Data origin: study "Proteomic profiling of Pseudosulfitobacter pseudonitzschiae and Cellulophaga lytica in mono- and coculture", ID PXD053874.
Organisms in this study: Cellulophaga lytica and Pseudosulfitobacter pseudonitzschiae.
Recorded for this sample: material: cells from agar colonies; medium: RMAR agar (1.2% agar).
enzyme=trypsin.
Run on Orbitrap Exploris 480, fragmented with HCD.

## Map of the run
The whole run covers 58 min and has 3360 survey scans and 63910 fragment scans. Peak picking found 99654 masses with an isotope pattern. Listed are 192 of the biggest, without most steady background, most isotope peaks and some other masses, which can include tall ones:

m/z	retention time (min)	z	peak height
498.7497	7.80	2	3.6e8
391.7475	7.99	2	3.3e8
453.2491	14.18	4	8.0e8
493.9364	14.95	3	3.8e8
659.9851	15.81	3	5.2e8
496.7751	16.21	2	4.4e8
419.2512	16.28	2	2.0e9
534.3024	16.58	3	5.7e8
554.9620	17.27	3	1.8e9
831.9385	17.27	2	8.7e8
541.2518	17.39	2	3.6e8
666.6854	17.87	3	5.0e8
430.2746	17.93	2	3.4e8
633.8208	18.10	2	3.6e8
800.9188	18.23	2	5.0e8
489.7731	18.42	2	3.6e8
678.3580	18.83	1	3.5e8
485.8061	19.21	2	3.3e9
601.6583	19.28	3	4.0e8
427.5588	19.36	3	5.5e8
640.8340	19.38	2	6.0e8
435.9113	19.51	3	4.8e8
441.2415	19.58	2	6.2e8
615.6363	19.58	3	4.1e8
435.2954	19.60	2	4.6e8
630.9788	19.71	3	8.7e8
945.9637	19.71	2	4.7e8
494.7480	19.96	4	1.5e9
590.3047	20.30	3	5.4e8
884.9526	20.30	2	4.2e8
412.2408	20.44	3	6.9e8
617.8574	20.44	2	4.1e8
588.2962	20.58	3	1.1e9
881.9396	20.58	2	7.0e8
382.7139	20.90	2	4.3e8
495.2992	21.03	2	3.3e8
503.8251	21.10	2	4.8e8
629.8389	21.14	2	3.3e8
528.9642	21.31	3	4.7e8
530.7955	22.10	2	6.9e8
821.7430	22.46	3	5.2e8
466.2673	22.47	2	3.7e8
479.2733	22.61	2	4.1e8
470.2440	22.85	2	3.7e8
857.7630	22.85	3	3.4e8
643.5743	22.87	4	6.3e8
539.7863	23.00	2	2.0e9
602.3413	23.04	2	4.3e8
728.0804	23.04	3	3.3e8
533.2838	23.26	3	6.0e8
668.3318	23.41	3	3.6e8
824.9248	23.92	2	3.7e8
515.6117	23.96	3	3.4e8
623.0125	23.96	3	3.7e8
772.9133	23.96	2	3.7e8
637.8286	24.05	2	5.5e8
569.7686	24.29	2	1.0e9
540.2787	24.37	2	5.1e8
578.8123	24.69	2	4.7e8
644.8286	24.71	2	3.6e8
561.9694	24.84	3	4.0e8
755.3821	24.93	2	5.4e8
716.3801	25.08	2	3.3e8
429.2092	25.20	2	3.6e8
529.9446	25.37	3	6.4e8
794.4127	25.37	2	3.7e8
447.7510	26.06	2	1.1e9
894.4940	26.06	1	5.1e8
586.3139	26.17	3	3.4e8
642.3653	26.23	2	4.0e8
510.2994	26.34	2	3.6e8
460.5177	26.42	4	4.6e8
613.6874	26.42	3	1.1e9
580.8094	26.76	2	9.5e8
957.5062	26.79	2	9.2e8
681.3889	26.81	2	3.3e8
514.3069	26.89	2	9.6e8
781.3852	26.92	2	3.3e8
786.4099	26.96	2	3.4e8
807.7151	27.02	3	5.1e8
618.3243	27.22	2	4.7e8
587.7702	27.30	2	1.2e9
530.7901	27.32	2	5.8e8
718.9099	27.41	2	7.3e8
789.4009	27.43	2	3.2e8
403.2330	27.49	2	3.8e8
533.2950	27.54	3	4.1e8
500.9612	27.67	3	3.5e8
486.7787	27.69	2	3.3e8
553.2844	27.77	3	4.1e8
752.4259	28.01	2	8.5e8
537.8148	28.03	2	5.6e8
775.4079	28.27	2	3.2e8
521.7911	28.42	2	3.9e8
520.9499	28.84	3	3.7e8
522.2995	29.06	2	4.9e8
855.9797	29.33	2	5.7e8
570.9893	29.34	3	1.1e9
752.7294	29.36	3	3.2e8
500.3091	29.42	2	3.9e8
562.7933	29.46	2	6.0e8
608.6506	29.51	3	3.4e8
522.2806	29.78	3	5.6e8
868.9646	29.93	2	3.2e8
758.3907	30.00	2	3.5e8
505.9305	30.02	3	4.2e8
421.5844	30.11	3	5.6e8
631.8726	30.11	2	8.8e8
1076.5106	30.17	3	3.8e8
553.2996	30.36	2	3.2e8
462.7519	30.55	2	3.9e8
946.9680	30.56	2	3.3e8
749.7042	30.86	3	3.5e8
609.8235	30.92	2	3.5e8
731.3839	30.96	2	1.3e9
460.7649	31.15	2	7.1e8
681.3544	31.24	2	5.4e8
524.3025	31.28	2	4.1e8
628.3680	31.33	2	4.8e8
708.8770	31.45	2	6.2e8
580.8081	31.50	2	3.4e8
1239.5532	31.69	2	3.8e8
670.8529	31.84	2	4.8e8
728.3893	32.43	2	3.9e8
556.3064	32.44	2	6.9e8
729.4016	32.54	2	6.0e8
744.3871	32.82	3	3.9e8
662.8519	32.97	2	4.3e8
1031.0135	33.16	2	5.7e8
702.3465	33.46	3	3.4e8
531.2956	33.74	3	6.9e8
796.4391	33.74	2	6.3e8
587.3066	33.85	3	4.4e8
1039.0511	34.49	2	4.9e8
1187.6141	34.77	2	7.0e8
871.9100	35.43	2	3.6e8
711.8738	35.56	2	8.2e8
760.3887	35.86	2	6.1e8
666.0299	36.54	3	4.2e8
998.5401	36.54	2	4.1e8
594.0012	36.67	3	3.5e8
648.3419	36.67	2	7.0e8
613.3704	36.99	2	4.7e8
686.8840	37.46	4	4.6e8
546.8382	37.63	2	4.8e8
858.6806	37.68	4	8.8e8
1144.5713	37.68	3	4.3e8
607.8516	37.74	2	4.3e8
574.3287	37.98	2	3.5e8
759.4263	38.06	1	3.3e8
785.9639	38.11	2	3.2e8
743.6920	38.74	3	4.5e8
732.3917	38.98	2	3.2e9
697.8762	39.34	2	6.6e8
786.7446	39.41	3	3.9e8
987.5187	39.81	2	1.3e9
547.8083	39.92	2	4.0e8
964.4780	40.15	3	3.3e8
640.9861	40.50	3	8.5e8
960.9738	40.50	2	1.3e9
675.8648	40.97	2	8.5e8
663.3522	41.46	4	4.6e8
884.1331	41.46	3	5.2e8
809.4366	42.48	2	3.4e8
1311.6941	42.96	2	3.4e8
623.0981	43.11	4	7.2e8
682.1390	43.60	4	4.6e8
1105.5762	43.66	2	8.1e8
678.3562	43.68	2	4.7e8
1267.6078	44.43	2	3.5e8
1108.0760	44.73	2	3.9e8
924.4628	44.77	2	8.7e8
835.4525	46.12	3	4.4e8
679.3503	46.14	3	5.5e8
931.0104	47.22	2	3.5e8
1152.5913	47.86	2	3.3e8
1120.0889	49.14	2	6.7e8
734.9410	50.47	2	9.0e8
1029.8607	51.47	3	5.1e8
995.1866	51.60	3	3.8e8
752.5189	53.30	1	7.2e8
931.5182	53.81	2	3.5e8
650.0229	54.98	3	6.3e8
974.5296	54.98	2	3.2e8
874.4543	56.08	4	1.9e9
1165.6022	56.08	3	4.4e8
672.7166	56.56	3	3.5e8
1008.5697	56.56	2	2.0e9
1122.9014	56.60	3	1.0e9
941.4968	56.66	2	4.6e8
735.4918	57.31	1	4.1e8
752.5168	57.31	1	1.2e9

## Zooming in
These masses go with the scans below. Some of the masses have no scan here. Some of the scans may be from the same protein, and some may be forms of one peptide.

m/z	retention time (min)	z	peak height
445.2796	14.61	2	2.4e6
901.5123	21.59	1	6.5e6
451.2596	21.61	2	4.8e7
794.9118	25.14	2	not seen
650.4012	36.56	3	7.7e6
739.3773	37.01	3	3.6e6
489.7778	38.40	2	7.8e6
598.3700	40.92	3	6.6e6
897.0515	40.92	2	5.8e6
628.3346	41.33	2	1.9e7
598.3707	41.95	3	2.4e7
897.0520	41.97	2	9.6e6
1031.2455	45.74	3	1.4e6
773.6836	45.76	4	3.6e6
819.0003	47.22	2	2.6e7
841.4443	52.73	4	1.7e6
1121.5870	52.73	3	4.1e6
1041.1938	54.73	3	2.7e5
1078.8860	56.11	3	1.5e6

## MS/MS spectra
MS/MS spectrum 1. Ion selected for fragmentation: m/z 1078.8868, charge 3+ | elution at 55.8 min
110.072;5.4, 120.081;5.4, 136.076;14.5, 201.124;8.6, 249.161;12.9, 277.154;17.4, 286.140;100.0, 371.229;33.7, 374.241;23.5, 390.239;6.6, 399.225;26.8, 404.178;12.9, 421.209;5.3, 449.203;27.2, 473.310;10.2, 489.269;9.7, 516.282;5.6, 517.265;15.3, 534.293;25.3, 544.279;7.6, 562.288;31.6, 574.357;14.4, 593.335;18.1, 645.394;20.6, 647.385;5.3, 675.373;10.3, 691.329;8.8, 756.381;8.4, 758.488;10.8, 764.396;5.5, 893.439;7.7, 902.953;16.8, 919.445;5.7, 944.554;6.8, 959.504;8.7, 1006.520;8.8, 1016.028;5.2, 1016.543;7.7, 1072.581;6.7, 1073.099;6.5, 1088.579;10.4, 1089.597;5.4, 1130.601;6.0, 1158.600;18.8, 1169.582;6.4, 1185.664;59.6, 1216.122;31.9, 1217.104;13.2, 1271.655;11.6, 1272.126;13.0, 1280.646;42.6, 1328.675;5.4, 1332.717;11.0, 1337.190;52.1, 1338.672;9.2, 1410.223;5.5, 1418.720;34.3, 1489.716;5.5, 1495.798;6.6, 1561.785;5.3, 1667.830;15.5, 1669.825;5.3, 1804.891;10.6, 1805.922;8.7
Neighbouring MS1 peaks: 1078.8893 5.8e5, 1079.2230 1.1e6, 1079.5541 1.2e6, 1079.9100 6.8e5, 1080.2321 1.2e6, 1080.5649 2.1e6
Matched peaks:
374.241,y4
473.310,y5 +V
574.357,y6 +T
645.394,y7 +A
758.488,y8 +L
944.554,y9 +W
1185.664,y12 +PGS
593.335,y12++
1332.717,y13 +F
1495.798,y14 +Y
1667.830,y16 +GD
1804.891,y17 +H
902.953,y17++
959.504,y18++ +L
1016.028,y19++ +L
1072.581,y20++ +I
1158.600,y22++ +GD
1216.122,y23++ +D
1280.646,y24++ +E
1337.190,y25++ +L
1418.720,y26++ +Y
286.140,b3 +LGD
399.225,b4 +L
562.288,b5 +Y
675.373,b6 +L
919.445,b8 +ED
371.229,y8-NH3++
1271.655,y24-H2O++
1272.126,y24-NH3++
1328.675,y25-NH3++
1410.223,y26-NH3++
544.279,b5-H2O
534.293,a5
201.124,int. TV
249.161,int. LY-CO
277.154,int. LY
390.239,int. LYL
449.203,int. GDLY
110.072,H immonium
120.081,F immonium
136.076,Y immonium
Putative peptide: LGDLYLEDGDILLHGDYFPGSWLATVGGLK
ID confidence: 99%
Protein: Aminoglycoside phosphotransferase (Celly_1374, F0RHT7)

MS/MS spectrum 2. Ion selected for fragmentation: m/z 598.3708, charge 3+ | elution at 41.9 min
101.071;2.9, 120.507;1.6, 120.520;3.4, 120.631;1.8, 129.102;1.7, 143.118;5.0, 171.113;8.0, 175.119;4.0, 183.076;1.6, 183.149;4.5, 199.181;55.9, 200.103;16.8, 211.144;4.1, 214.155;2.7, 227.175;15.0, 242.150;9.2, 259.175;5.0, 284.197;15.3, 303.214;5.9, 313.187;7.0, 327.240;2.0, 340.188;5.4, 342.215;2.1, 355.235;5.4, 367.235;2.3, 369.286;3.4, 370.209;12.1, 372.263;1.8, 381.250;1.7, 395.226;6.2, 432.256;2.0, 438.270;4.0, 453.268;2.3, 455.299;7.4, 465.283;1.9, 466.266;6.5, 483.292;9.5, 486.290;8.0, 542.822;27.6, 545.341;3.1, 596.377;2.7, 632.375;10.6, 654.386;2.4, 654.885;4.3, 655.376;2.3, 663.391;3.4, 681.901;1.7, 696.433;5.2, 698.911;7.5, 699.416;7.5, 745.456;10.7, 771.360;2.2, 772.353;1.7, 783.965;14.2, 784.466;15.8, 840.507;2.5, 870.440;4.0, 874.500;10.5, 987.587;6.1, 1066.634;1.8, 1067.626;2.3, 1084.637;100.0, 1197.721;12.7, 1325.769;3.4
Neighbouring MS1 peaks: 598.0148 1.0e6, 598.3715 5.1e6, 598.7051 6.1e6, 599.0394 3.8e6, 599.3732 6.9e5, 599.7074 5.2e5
Matched peaks:
175.119,y1 +R
303.214,y2 +K
432.256,y3 +E
545.341,y4 +L
632.375,y5 +S
745.456,y6 +I
874.500,y7 +E
987.587,y8 +L
1084.637,y9 +P
542.822,y9++
1197.721,y10 +L
1325.769,y11 +Q
663.391,y11++
698.911,y12++ +A
783.965,y14++ +GL
840.507,y15++ +I
227.175,b2 +II
284.197,b3 +G
596.377,b6 +LAQ
1066.634,y9-H2O
654.386,y11-H2O++
654.885,y11-NH3++
199.181,a2
143.118,int. IG-CO
171.113,int. IG
183.149,int. LP-CO
200.103,int. AQ
211.144,int. LP
214.155,int. QL-CO
242.150,int. QL
313.187,int. LAQ
340.188,int. PLE
355.235,int. IGLA
370.209,int. GLAQ
453.268,int. LPLE
101.071,Q immonium
699.416,y12++ 13C
784.466,y14++ 13C
Putative peptide: IIGLAQLPLEISLEKR
ID confidence: 99%
Protein: Aminoglycoside phosphotransferase (Celly_1374, F0RHT7)

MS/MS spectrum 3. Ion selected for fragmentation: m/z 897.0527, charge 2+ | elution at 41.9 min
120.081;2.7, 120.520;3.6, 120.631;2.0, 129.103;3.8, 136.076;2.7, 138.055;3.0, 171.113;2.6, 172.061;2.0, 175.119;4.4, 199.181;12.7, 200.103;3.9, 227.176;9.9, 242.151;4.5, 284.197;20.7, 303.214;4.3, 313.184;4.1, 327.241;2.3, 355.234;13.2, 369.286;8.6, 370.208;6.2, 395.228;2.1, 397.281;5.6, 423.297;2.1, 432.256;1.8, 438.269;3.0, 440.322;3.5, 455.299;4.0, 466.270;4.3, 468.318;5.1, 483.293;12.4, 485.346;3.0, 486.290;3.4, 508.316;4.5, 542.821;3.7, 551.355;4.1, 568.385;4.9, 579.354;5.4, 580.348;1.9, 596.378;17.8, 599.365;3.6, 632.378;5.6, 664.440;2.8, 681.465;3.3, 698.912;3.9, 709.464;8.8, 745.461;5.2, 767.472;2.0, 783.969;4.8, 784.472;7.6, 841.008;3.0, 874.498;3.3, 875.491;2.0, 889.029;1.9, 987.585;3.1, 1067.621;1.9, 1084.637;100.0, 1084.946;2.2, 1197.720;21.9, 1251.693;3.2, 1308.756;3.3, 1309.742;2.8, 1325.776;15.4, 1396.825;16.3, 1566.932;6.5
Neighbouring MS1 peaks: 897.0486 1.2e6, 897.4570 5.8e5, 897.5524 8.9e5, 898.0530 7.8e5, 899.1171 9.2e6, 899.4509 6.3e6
Same neutral mass as scan 2, at another charge and at about the same time. The peaks in common include scan 2's y7, y8, y9, y9++, y10, y11, y12++ and y14++.
Matched peaks:
175.119,y1 +R
303.214,y2 +K
432.256,y3 +E
632.378,y5 +SL
745.461,y6 +I
874.498,y7 +E
987.585,y8 +L
1084.637,y9 +P
542.821,y9++
1197.720,y10 +L
599.365,y10++
1325.776,y11 +Q
1396.825,y12 +A
698.912,y12++
1566.932,y14 +GL
783.969,y14++
227.176,b2 +II
284.197,b3 +G
397.281,b4 +L
468.318,b5 +A
596.378,b6 +Q
709.464,b7 +L
1067.621,y9-NH3
1308.756,y11-NH3
579.354,b6-NH3
199.181,a2
369.286,a4
440.322,a5
568.385,a6
681.465,a7
171.113,int. IG
200.103,int. AQ
242.151,int. QL
355.234,int. IGLA
370.208,int. GLAQ
784.472,y14++ 13C
Putative peptide: IIGLAQLPLEISLEKR
ID confidence: 99%
Protein: Aminoglycoside phosphotransferase (Celly_1374, F0RHT7)

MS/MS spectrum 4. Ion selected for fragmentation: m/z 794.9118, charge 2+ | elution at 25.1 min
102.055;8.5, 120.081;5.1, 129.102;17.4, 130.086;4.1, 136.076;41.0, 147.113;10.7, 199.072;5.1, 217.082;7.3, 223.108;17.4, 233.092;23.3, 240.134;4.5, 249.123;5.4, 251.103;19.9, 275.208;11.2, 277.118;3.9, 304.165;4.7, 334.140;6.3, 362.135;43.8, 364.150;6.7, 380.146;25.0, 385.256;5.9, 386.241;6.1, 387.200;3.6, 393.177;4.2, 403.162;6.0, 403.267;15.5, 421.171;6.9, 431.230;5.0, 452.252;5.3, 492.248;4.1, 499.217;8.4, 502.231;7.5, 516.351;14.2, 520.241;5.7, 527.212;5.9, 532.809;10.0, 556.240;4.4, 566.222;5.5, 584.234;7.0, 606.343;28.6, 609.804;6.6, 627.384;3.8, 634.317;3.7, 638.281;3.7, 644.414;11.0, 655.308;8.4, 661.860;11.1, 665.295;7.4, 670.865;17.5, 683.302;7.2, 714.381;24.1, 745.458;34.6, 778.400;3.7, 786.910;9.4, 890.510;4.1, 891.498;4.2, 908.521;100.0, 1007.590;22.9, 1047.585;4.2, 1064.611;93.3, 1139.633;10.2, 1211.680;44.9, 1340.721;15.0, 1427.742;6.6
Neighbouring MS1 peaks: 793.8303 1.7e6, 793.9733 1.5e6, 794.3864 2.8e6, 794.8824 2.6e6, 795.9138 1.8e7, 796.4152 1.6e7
Matched peaks: nothing assigned
Putative peptide: none found

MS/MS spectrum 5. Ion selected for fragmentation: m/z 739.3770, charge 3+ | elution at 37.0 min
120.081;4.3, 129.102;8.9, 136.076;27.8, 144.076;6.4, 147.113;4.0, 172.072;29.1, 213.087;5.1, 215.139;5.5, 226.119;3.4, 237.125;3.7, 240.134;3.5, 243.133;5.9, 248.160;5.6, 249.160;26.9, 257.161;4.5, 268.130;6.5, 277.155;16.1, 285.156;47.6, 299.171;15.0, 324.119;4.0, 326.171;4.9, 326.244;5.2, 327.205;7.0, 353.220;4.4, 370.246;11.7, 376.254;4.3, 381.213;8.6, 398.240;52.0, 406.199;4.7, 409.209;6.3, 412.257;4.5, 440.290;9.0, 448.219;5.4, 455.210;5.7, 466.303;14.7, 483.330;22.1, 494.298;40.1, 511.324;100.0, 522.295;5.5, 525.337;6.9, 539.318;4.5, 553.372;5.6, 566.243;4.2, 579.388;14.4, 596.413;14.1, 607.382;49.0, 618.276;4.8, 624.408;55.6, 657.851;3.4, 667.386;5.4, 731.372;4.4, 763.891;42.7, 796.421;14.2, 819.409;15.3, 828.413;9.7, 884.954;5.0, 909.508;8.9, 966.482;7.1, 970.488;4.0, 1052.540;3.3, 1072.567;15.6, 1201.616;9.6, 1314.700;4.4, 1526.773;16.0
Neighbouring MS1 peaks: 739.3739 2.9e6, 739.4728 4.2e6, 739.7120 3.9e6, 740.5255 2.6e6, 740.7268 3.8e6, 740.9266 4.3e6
Matched peaks:
147.113,y1 +K
248.160,y2 +T
376.254,y3 +K
539.318,y4 +Y
796.421,y6 +EQ
909.508,y7 +I
1072.567,y8 +Y
1201.616,y9 +E
1314.700,y10 +L
657.851,y10++
1526.773,y12 +PD
763.891,y12++
828.413,y13++ +E
884.954,y14++ +I
966.482,y15++ +Y
172.072,b2 +NG
285.156,b3 +L
448.219,b4 +Y
129.102,y1-H2O
522.295,y4-NH3
819.409,y13-H2O++
268.130,b3-NH3
144.076,a2
257.161,a3
326.171,int. PDL
406.199,int. YIE
455.210,int. IEPD
618.276,int. PDLEY
136.076,Y immonium
Putative peptide: NGLYIEPDLEYIEQYKTK
ID confidence: 99%
Protein: NAD(P)-binding domain-containing protein (Celly_1446, F0RIE2)

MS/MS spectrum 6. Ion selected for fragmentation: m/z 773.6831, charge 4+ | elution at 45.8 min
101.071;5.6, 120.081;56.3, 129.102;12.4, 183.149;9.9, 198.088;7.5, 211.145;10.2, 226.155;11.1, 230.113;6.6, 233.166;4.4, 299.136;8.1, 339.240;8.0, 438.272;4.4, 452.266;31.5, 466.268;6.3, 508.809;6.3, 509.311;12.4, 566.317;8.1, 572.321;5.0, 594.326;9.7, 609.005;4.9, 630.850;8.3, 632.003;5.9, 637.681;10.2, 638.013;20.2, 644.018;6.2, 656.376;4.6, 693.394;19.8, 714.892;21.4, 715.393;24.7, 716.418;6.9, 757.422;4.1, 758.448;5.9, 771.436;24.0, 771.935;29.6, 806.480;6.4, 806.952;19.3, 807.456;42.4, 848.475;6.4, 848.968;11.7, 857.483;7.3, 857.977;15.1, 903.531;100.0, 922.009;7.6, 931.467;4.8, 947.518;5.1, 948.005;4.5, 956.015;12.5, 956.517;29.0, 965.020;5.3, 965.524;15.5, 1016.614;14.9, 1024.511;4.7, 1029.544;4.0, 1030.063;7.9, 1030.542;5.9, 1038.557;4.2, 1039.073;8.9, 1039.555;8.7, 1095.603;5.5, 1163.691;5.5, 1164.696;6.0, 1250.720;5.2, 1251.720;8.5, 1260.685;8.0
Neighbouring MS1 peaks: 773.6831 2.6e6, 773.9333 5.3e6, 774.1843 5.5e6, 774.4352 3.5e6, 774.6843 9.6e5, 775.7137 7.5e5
Matched peaks:
466.268,y4
594.326,y5 +Q
693.394,y6 +V
806.480,y7 +I
903.531,y8 +P
452.266,y8++
1016.614,y9 +L
508.809,y9++
1163.691,y10 +F
1250.720,y11 +S
226.155,b2 +PK
339.240,b3 +I
1260.685,b11
630.850,b11++
714.892,b13++ +PA
771.436,b14++ +L
806.952,b15++ +A
857.483,b16++ +T
965.020,b18++ +QS
1038.557,b19++ +F
129.102,y1-H2O
848.475,b16-H2O++
848.968,b16-NH3++
956.015,b18-H2O++
956.517,b18-NH3++
1029.544,b19-H2O++
183.149,int. LP-CO
211.145,int. LP
230.113,int. TQ
438.272,int. PIVQ
509.311,int. PIVQA
656.376,int. PIVQAF
101.071,Q immonium
120.081,F immonium
715.393,b13++ 13C
771.935,b14++ 13C
1164.696,y10 13C
Putative peptide: PKIIYTKTDEAPALATQSFLPIVQAFTK
ID confidence: 99%
Protein: Isocitrate dehydrogenase [NADP] (Celly_0015, F0RFA8)

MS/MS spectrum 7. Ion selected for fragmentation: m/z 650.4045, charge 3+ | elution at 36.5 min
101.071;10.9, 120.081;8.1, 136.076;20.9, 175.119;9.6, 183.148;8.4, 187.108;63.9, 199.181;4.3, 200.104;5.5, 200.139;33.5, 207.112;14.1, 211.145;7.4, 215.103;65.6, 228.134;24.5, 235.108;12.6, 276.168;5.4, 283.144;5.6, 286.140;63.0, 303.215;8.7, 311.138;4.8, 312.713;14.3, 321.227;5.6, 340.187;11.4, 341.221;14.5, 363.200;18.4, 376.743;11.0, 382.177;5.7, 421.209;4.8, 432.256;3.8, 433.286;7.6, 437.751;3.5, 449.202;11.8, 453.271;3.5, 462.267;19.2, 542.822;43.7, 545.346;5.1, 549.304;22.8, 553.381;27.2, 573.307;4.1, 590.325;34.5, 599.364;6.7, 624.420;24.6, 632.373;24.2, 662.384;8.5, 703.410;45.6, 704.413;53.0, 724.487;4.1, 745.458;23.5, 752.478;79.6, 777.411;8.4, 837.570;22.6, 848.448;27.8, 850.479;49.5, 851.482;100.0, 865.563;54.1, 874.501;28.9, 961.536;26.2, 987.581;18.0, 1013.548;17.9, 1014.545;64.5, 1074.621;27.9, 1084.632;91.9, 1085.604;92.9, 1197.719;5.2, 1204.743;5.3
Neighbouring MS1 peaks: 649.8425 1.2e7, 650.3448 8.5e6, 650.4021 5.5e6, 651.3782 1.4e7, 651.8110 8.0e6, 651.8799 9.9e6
Compared with scan 3, this peptide measures about 156.10 Da heavier. The peaks in common include that scan's y5, y6, y7, y8, y9, y9++, y10 and y10++. Shifted by that mass: that scan's b4 to 553.381 (b5 here), b5 to 624.420 (b6 here), b6 to 752.478 (b7 here), b7 to 865.563 (b8 here).
Matched peaks:
175.119,y1 +R
303.215,y2 +K
432.256,y3 +E
545.346,y4 +L
632.373,y5 +S
745.458,y6 +I
874.501,y7 +E
437.751,y7++
987.581,y8 +L
1084.632,y9 +P
542.822,y9++
1197.719,y10 +L
599.364,y10++
553.381,b5
624.420,b6 +A
312.713,b6++
752.478,b7 +Q
376.743,b7++
865.563,b8 +L
433.286,b8++
1204.743,b11 +PLE
724.487,a7
837.570,a8
340.187,int. PLE
453.271,int. LPLE
101.071,Q immonium
Putative peptide: RIIGLAQLPLEISLEKR
ID confidence: 99%
Protein: Aminoglycoside phosphotransferase (Celly_1374, F0RHT7)
Probably mixed in: DVAYFLQVSTR/2 at m/z 649.84, with b2 215.103, y2 276.168, b3 286.140, y3 363.200, b4 449.202, y4 462.267, y5 590.325, y6 703.410, y7 850.479, y8 1013.548

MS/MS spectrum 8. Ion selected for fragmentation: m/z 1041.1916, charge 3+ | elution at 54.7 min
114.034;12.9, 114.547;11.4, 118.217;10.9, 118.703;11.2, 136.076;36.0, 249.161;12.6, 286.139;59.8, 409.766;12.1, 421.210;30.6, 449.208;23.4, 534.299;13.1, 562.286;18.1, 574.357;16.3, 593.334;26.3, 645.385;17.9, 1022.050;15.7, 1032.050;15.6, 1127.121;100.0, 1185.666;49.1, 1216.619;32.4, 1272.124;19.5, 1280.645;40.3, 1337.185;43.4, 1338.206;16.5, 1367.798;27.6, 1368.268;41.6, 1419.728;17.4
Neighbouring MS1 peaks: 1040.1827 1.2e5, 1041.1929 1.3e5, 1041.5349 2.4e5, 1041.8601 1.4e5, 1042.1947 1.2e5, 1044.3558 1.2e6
Compared with scan 1, this peptide measures about 113.09 Da lighter. Shared peaks include that scan's y6, y7, y12, y12++, y24++ and y25++. Shifted by that mass: that scan's b4 to 286.139 (b3 here), b5 to 449.208 (b4 here), b6 to 562.286 (b5 here).
Matched peaks:
574.357,y6
645.385,y7 +A
1185.666,y12
593.334,y12++
1280.645,y24++
1337.185,y25++ +L
286.139,b3 +GDL
449.208,b4 +Y
562.286,b5 +L
1272.124,y24-NH3++
421.210,a4
136.076,Y immonium
Putative peptide: GDLYLEDGDILLHGDYFPGSWLATVGGLK
ID confidence: 60%
Protein: Aminoglycoside phosphotransferase (Celly_1374, F0RHT7), if the peptide is right

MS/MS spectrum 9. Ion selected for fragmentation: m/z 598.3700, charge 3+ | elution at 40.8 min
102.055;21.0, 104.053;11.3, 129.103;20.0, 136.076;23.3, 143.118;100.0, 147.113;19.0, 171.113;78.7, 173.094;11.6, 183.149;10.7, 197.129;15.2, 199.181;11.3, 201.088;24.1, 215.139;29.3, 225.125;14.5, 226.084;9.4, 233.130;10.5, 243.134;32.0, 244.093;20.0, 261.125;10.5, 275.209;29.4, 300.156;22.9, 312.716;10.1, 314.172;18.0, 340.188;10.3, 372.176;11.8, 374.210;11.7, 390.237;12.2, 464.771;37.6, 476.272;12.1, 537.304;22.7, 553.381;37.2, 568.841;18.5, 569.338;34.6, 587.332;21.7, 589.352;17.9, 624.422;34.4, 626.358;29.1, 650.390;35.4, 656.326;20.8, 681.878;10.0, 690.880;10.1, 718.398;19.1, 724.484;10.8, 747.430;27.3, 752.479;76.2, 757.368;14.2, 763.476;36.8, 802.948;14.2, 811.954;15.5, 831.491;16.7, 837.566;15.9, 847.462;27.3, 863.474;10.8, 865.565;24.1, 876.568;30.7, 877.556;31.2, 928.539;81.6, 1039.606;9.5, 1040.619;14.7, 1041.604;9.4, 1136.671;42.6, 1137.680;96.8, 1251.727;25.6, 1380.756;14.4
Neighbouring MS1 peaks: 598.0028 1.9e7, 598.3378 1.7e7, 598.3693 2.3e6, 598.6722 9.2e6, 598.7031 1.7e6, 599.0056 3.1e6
Relative to scan 7, this peptide measures about 156.10 Da lighter. Shared peaks include that scan's b5, b6, b6++, b7 and b8. Moved by the same mass: scan 7's y2 to 147.113 (y1 here), y5 to 476.272 (y4 here), y6 to 589.352 (y5 here), y7 to 718.398 (y6 here), y8 to 831.491 (y7 here).
Matched peaks:
147.113,y1 +K
476.272,y4 +SLE
589.352,y5 +I
718.398,y6 +E
831.491,y7 +L
928.539,y8 +P
464.771,y8++
553.381,b5
624.422,b6 +A
312.716,b6++
752.479,b7 +Q
865.565,b8 +L
129.103,y1-H2O
724.484,a7
837.566,a8
340.188,int. PLE
102.055,E immonium
Putative peptide: RIIGLAQLPLEISLEK
ID confidence: 99%
Protein: Aminoglycoside phosphotransferase (Celly_1374, F0RHT7)

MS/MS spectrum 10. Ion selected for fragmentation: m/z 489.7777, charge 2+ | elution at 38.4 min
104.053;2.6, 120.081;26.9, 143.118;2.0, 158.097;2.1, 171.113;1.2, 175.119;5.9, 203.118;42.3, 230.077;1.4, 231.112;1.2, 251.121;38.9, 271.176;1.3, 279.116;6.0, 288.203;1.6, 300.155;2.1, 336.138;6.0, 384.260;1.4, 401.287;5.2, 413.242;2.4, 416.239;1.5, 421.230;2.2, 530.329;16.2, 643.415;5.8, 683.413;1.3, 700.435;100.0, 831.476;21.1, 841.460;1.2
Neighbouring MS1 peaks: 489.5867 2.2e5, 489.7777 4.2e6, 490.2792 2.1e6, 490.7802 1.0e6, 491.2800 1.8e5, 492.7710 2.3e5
Matched peaks:
175.119,y1 +R
288.203,y2 +I
401.287,y3 +L
530.329,y4 +E
643.415,y5 +I
700.435,y6 +G
831.476,y7 +M
416.239,y7++
279.116,b2 +FM
336.138,b3 +G
271.176,y2-NH3
384.260,y3-NH3
683.413,y6-NH3
251.121,a2
143.118,int. GI-CO
171.113,int. GI
300.155,int. GIE
413.242,int. GIEL
104.053,M immonium
120.081,F immonium
Putative peptide: FMGIELIR
ID confidence: 99%
Protein: Aminoglycoside phosphotransferase (Celly_1374, F0RHT7)

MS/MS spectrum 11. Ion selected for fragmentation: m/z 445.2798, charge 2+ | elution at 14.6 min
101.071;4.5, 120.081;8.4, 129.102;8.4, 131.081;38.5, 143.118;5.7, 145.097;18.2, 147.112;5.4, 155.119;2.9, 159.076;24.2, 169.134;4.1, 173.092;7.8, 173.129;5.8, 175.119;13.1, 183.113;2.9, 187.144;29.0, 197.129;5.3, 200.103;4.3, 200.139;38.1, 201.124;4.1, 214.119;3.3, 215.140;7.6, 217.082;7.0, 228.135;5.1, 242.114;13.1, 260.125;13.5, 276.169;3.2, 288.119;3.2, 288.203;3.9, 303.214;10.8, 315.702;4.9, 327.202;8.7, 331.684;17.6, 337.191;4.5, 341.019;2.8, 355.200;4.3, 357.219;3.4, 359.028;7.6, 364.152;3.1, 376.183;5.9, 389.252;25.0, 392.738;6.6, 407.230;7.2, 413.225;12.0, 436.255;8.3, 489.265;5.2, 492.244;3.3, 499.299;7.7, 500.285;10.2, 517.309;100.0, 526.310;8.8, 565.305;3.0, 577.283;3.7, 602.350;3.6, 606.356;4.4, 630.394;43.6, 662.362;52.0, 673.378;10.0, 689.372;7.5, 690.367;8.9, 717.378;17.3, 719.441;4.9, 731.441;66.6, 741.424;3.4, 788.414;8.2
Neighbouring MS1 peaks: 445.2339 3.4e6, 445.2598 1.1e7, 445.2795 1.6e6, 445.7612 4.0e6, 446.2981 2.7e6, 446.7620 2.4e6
Matched peaks:
147.112,y1 +K
407.230,y3 +PY
606.356,y5 +AK
719.441,y6 +L
129.102,y1-H2O
143.118,a2
Putative peptide: GLLAKPYK
ID confidence: 70%
Protein: Glycosyl hydrolase-like 10 domain-containing protein (Celly_0749, F0RBW5), if the peptide is right
Probably mixed in: SATIQTIR/2 at m/z 445.26, with b2 159.076, y1 175.119, b3 260.125, y2 288.203, y3 389.252, y4 517.309, y5 630.394, y6 731.441

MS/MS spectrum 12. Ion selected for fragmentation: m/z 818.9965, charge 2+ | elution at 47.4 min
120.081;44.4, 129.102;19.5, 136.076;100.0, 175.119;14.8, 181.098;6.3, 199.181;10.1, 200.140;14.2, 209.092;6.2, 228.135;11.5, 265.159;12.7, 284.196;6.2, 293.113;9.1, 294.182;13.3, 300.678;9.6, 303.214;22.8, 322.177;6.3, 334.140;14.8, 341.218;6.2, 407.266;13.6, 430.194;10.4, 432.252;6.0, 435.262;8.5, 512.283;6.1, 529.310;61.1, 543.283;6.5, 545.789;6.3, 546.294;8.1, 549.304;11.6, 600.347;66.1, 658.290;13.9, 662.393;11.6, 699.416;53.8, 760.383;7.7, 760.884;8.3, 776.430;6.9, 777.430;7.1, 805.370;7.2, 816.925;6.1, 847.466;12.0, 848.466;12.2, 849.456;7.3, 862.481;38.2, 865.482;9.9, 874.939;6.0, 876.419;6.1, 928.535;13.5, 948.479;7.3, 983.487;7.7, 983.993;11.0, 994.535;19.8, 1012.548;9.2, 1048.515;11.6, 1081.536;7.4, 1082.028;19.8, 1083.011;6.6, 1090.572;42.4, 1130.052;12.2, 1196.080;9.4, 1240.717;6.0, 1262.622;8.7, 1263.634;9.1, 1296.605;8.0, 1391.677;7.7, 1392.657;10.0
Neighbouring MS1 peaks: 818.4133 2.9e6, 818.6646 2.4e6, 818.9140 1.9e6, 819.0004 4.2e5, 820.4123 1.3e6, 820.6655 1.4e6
Compared with scan 3, this peptide measures about 156.11 Da lighter. Recurring here: that scan's b3. Shifted by that mass: scan 3's y9 to 928.535 (y8 here), y12 to 1240.717 (y11 here).
Matched peaks:
928.535,y8
1240.717,y11 +AQL
284.196,b3 +IIG
129.102,y1-H2O
199.181,a2
Putative peptide: IIGLAQLPLEISLEK
ID confidence: 60%
Protein: Aminoglycoside phosphotransferase (Celly_1374, F0RHT7), if the peptide is right

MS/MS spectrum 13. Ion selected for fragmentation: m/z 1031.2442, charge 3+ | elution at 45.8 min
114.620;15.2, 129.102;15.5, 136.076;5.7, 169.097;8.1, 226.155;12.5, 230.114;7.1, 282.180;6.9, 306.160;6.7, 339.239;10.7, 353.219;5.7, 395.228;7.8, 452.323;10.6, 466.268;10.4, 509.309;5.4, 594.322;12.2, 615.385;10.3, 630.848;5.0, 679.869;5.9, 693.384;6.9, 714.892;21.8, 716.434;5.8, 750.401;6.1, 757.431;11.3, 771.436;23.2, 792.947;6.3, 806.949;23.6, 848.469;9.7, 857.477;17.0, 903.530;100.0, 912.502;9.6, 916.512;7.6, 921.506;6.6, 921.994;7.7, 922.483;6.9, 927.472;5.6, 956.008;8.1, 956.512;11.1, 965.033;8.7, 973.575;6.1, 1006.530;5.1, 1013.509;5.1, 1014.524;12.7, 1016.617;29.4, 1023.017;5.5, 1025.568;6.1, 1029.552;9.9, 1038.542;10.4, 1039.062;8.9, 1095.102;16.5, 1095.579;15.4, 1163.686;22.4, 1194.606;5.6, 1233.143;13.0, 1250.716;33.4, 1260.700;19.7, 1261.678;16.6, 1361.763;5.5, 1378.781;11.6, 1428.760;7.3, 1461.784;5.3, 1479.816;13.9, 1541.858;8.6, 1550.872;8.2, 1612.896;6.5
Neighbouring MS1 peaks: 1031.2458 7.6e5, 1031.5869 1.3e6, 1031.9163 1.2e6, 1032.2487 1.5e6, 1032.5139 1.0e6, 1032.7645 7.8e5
Same neutral mass as scan 6, in a different charge state and at about the same time. The peaks in common include that scan's b19++, y4, y5, y6, y8, y9, y10 and y11.
Matched peaks:
395.228,y3 +FTK
466.268,y4 +A
594.322,y5 +Q
693.384,y6 +V
903.530,y8 +PI
1016.617,y9 +L
1163.686,y10 +F
1250.716,y11 +S
1378.781,y12 +Q
1479.816,y13 +T
1550.872,y14 +A
916.512,y17++ +PAL
226.155,b2 +PK
339.239,b3 +I
452.323,b4 +I
615.385,b5 +Y
716.434,b6 +T
1260.700,b11
630.848,b11++
1428.760,b13 +PA
714.892,b13++
1541.858,b14 +L
771.436,b14++
1612.896,b15 +A
806.949,b15++
857.477,b16++ +T
921.506,b17++ +Q
965.033,b18++ +S
1038.542,b19++ +F
1095.102,b20++ +L
129.102,y1-H2O
1361.763,y12-NH3
1461.784,y13-H2O
848.469,b16-H2O++
912.502,b17-H2O++
956.008,b18-H2O++
956.512,b18-NH3++
1029.552,b19-H2O++
1025.568,parent-NH3+++
169.097,int. AP
230.114,int. TQ
282.180,int. PAL
353.219,int. APAL
509.309,int. PIVQA
136.076,Y immonium
Putative peptide: PKIIYTKTDEAPALATQSFLPIVQAFTK
ID confidence: 99%
Protein: Isocitrate dehydrogenase [NADP] (Celly_0015, F0RFA8)

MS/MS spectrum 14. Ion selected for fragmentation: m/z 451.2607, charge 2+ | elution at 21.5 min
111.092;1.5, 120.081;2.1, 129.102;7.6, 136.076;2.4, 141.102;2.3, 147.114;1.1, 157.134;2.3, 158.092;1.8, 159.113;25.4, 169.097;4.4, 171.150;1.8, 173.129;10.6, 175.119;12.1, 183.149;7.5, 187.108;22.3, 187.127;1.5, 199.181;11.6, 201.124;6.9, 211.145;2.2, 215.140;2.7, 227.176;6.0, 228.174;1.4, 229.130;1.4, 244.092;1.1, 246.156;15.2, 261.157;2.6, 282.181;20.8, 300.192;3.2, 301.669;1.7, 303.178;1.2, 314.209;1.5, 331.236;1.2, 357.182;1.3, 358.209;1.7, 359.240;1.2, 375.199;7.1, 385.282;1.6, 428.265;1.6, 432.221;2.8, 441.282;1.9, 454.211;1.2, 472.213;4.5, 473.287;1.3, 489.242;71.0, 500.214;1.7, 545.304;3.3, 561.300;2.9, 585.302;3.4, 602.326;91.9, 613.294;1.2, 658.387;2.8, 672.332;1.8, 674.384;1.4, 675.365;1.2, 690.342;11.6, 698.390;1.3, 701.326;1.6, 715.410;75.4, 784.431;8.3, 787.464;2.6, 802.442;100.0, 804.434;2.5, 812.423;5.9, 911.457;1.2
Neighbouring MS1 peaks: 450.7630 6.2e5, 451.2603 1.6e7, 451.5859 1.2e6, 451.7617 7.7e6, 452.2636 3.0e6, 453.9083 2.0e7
Matched peaks:
175.119,y1 +R
246.156,y2 +A
375.199,y3 +E
489.242,y4 +N
602.326,y5 +L
301.669,y5++
715.410,y6 +L
358.209,y6++
802.442,y7 +S
187.108,b2 +VS
300.192,b3 +L
158.092,y1-NH3
229.130,y2-NH3
472.213,y4-NH3
585.302,y5-NH3
698.390,y6-NH3
784.431,y7-H2O
169.097,b2-H2O
282.181,b3-H2O
159.113,a2
173.129,int. SL-CO
199.181,int. LL-CO
201.124,int. SL
227.176,int. LL
244.092,int. NE
314.209,int. SLL
Putative peptide: VSLLNEAR
ID confidence: 99%
Protein: Aminoglycoside phosphotransferase (Celly_1374, F0RHT7)

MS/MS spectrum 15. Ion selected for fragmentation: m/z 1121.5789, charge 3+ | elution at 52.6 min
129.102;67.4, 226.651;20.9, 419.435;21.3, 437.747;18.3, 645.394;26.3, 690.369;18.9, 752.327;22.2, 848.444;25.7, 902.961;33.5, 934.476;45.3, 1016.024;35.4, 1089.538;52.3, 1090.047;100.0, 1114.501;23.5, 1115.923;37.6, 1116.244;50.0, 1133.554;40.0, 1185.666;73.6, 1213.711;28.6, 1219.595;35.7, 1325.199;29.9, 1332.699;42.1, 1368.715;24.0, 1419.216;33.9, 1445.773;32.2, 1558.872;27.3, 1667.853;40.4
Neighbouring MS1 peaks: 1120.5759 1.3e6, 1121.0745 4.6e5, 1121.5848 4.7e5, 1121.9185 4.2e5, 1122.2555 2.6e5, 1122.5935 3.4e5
Against scan 1, the neutral mass is about 128.08 Da heavier. Shared peaks include that scan's y7, y12, y16 and y17++. Moved by the same mass: that scan's b5 to 690.369 (b6 here).
Matched peaks:
645.394,y7
1185.666,y12
1667.853,y16
902.961,y17++ +H
690.369,b6
1219.595,b11
1445.773,b13 +IL
848.444,b15++ +LH
934.476,b17++ +GD
1016.024,b18++ +Y
1089.538,b19++ +F
129.102,y1-H2O
1115.923,parent-NH3+++
1090.047,b19++ 13C
Putative peptide: KLGDLYLEDGDILLHGDYFPGSWLATVGGLK
ID confidence: 90%
Protein: Aminoglycoside phosphotransferase (Celly_1374, F0RHT7)

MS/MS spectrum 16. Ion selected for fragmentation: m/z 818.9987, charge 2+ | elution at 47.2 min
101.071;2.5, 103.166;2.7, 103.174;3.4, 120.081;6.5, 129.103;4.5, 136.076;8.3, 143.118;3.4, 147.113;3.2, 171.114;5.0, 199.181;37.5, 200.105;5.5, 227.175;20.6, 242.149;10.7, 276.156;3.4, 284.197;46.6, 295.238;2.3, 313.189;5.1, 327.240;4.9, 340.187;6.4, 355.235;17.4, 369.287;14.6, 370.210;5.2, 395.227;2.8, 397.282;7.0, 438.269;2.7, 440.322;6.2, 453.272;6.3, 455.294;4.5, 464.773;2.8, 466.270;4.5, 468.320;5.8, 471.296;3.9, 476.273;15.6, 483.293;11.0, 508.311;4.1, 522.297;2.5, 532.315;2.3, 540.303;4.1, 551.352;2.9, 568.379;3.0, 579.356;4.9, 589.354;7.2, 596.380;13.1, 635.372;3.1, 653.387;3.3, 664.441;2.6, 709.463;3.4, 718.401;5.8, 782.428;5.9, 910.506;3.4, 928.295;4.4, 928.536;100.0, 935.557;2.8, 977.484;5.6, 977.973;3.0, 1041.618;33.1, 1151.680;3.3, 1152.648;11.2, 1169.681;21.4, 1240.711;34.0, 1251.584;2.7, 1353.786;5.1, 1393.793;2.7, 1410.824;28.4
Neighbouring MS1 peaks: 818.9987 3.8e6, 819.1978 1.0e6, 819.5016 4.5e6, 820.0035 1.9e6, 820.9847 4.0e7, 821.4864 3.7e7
Compared with scan 9, the neutral mass is about 156.11 Da lighter. Recurring here: that scan's y1, y4, y5, y6, y8 and y8++. Shifted by that mass: that scan's b5 to 397.282 (b4 here), b6 to 468.320 (b5 here), b7 to 596.380 (b6 here), b8 to 709.463 (b7 here).
Matched peaks:
147.113,y1 +K
276.156,y2 +E
476.273,y4 +SL
589.354,y5 +I
718.401,y6 +E
928.536,y8 +PL
464.773,y8++
1041.618,y9 +L
1169.681,y10 +Q
1240.711,y11 +A
1410.824,y13 +GL
227.175,b2 +II
284.197,b3 +G
397.282,b4 +L
468.320,b5 +A
596.380,b6 +Q
709.463,b7 +L
129.103,y1-H2O
1151.680,y10-H2O
1152.648,y10-NH3
1393.793,y13-NH3
579.356,b6-NH3
199.181,a2
369.287,a4
440.322,a5
568.379,a6
143.118,int. IG-CO
171.114,int. IG
200.105,int. AQ
242.149,int. QL
313.189,int. LAQ
340.187,int. PLE
355.235,int. IGLA
370.210,int. GLAQ
453.272,int. LPLE
540.303,int. PLEIS
653.387,int. PLEISL
101.071,Q immonium
Putative peptide: IIGLAQLPLEISLEK
ID confidence: 99%
Protein: Aminoglycoside phosphotransferase (Celly_1374, F0RHT7)

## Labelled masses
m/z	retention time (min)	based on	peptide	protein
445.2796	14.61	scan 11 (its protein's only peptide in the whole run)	GLLAKPYK (uncertain)	Glycosyl hydrolase-like 10 domain-containing protein (F0RBW5), if the peptide is right (rests on one peptide)
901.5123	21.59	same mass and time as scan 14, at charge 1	VSLLNEAR	Aminoglycoside phosphotransferase (F0RHT7)
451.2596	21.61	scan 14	VSLLNEAR	Aminoglycoside phosphotransferase (F0RHT7)
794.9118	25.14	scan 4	no label	-
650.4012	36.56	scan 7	RIIGLAQLPLEISLEKR	Aminoglycoside phosphotransferase (F0RHT7)
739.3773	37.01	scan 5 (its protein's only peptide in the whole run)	NGLYIEPDLEYIEQYKTK	NAD(P)-binding domain-containing protein (F0RIE2) (rests on one peptide)
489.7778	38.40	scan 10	FMGIELIR	Aminoglycoside phosphotransferase (F0RHT7)
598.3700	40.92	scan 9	RIIGLAQLPLEISLEK	Aminoglycoside phosphotransferase (F0RHT7)
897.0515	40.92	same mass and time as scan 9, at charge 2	RIIGLAQLPLEISLEK	Aminoglycoside phosphotransferase (F0RHT7)
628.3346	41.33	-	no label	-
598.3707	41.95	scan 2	IIGLAQLPLEISLEKR	Aminoglycoside phosphotransferase (F0RHT7)
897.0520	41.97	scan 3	IIGLAQLPLEISLEKR	Aminoglycoside phosphotransferase (F0RHT7)
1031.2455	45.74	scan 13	PKIIYTKTDEAPALATQSFLPIVQAFTK	Isocitrate dehydrogenase [NADP] (F0RFA8)
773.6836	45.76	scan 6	PKIIYTKTDEAPALATQSFLPIVQAFTK	Isocitrate dehydrogenase [NADP] (F0RFA8)
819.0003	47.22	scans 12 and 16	IIGLAQLPLEISLEK	Aminoglycoside phosphotransferase (F0RHT7)
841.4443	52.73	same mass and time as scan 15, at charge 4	KLGDLYLEDGDILLHGDYFPGSWLATVGGLK	Aminoglycoside phosphotransferase (F0RHT7)
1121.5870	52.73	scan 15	KLGDLYLEDGDILLHGDYFPGSWLATVGGLK	Aminoglycoside phosphotransferase (F0RHT7)
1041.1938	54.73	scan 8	GDLYLEDGDILLHGDYFPGSWLATVGGLK (uncertain)	Aminoglycoside phosphotransferase (F0RHT7), if the peptide is right
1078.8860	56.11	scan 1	LGDLYLEDGDILLHGDYFPGSWLATVGGLK	Aminoglycoside phosphotransferase (F0RHT7)

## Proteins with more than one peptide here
- Scans 1, 2, 3, 7, 9, 10, 14, 15 and 16: 8 peptides of Aminoglycoside phosphotransferase (Celly_1374, F0RHT7). These scans cover residues 207-237 and 291-323 of its 328 residues. Scans 8 and 12 may belong here too.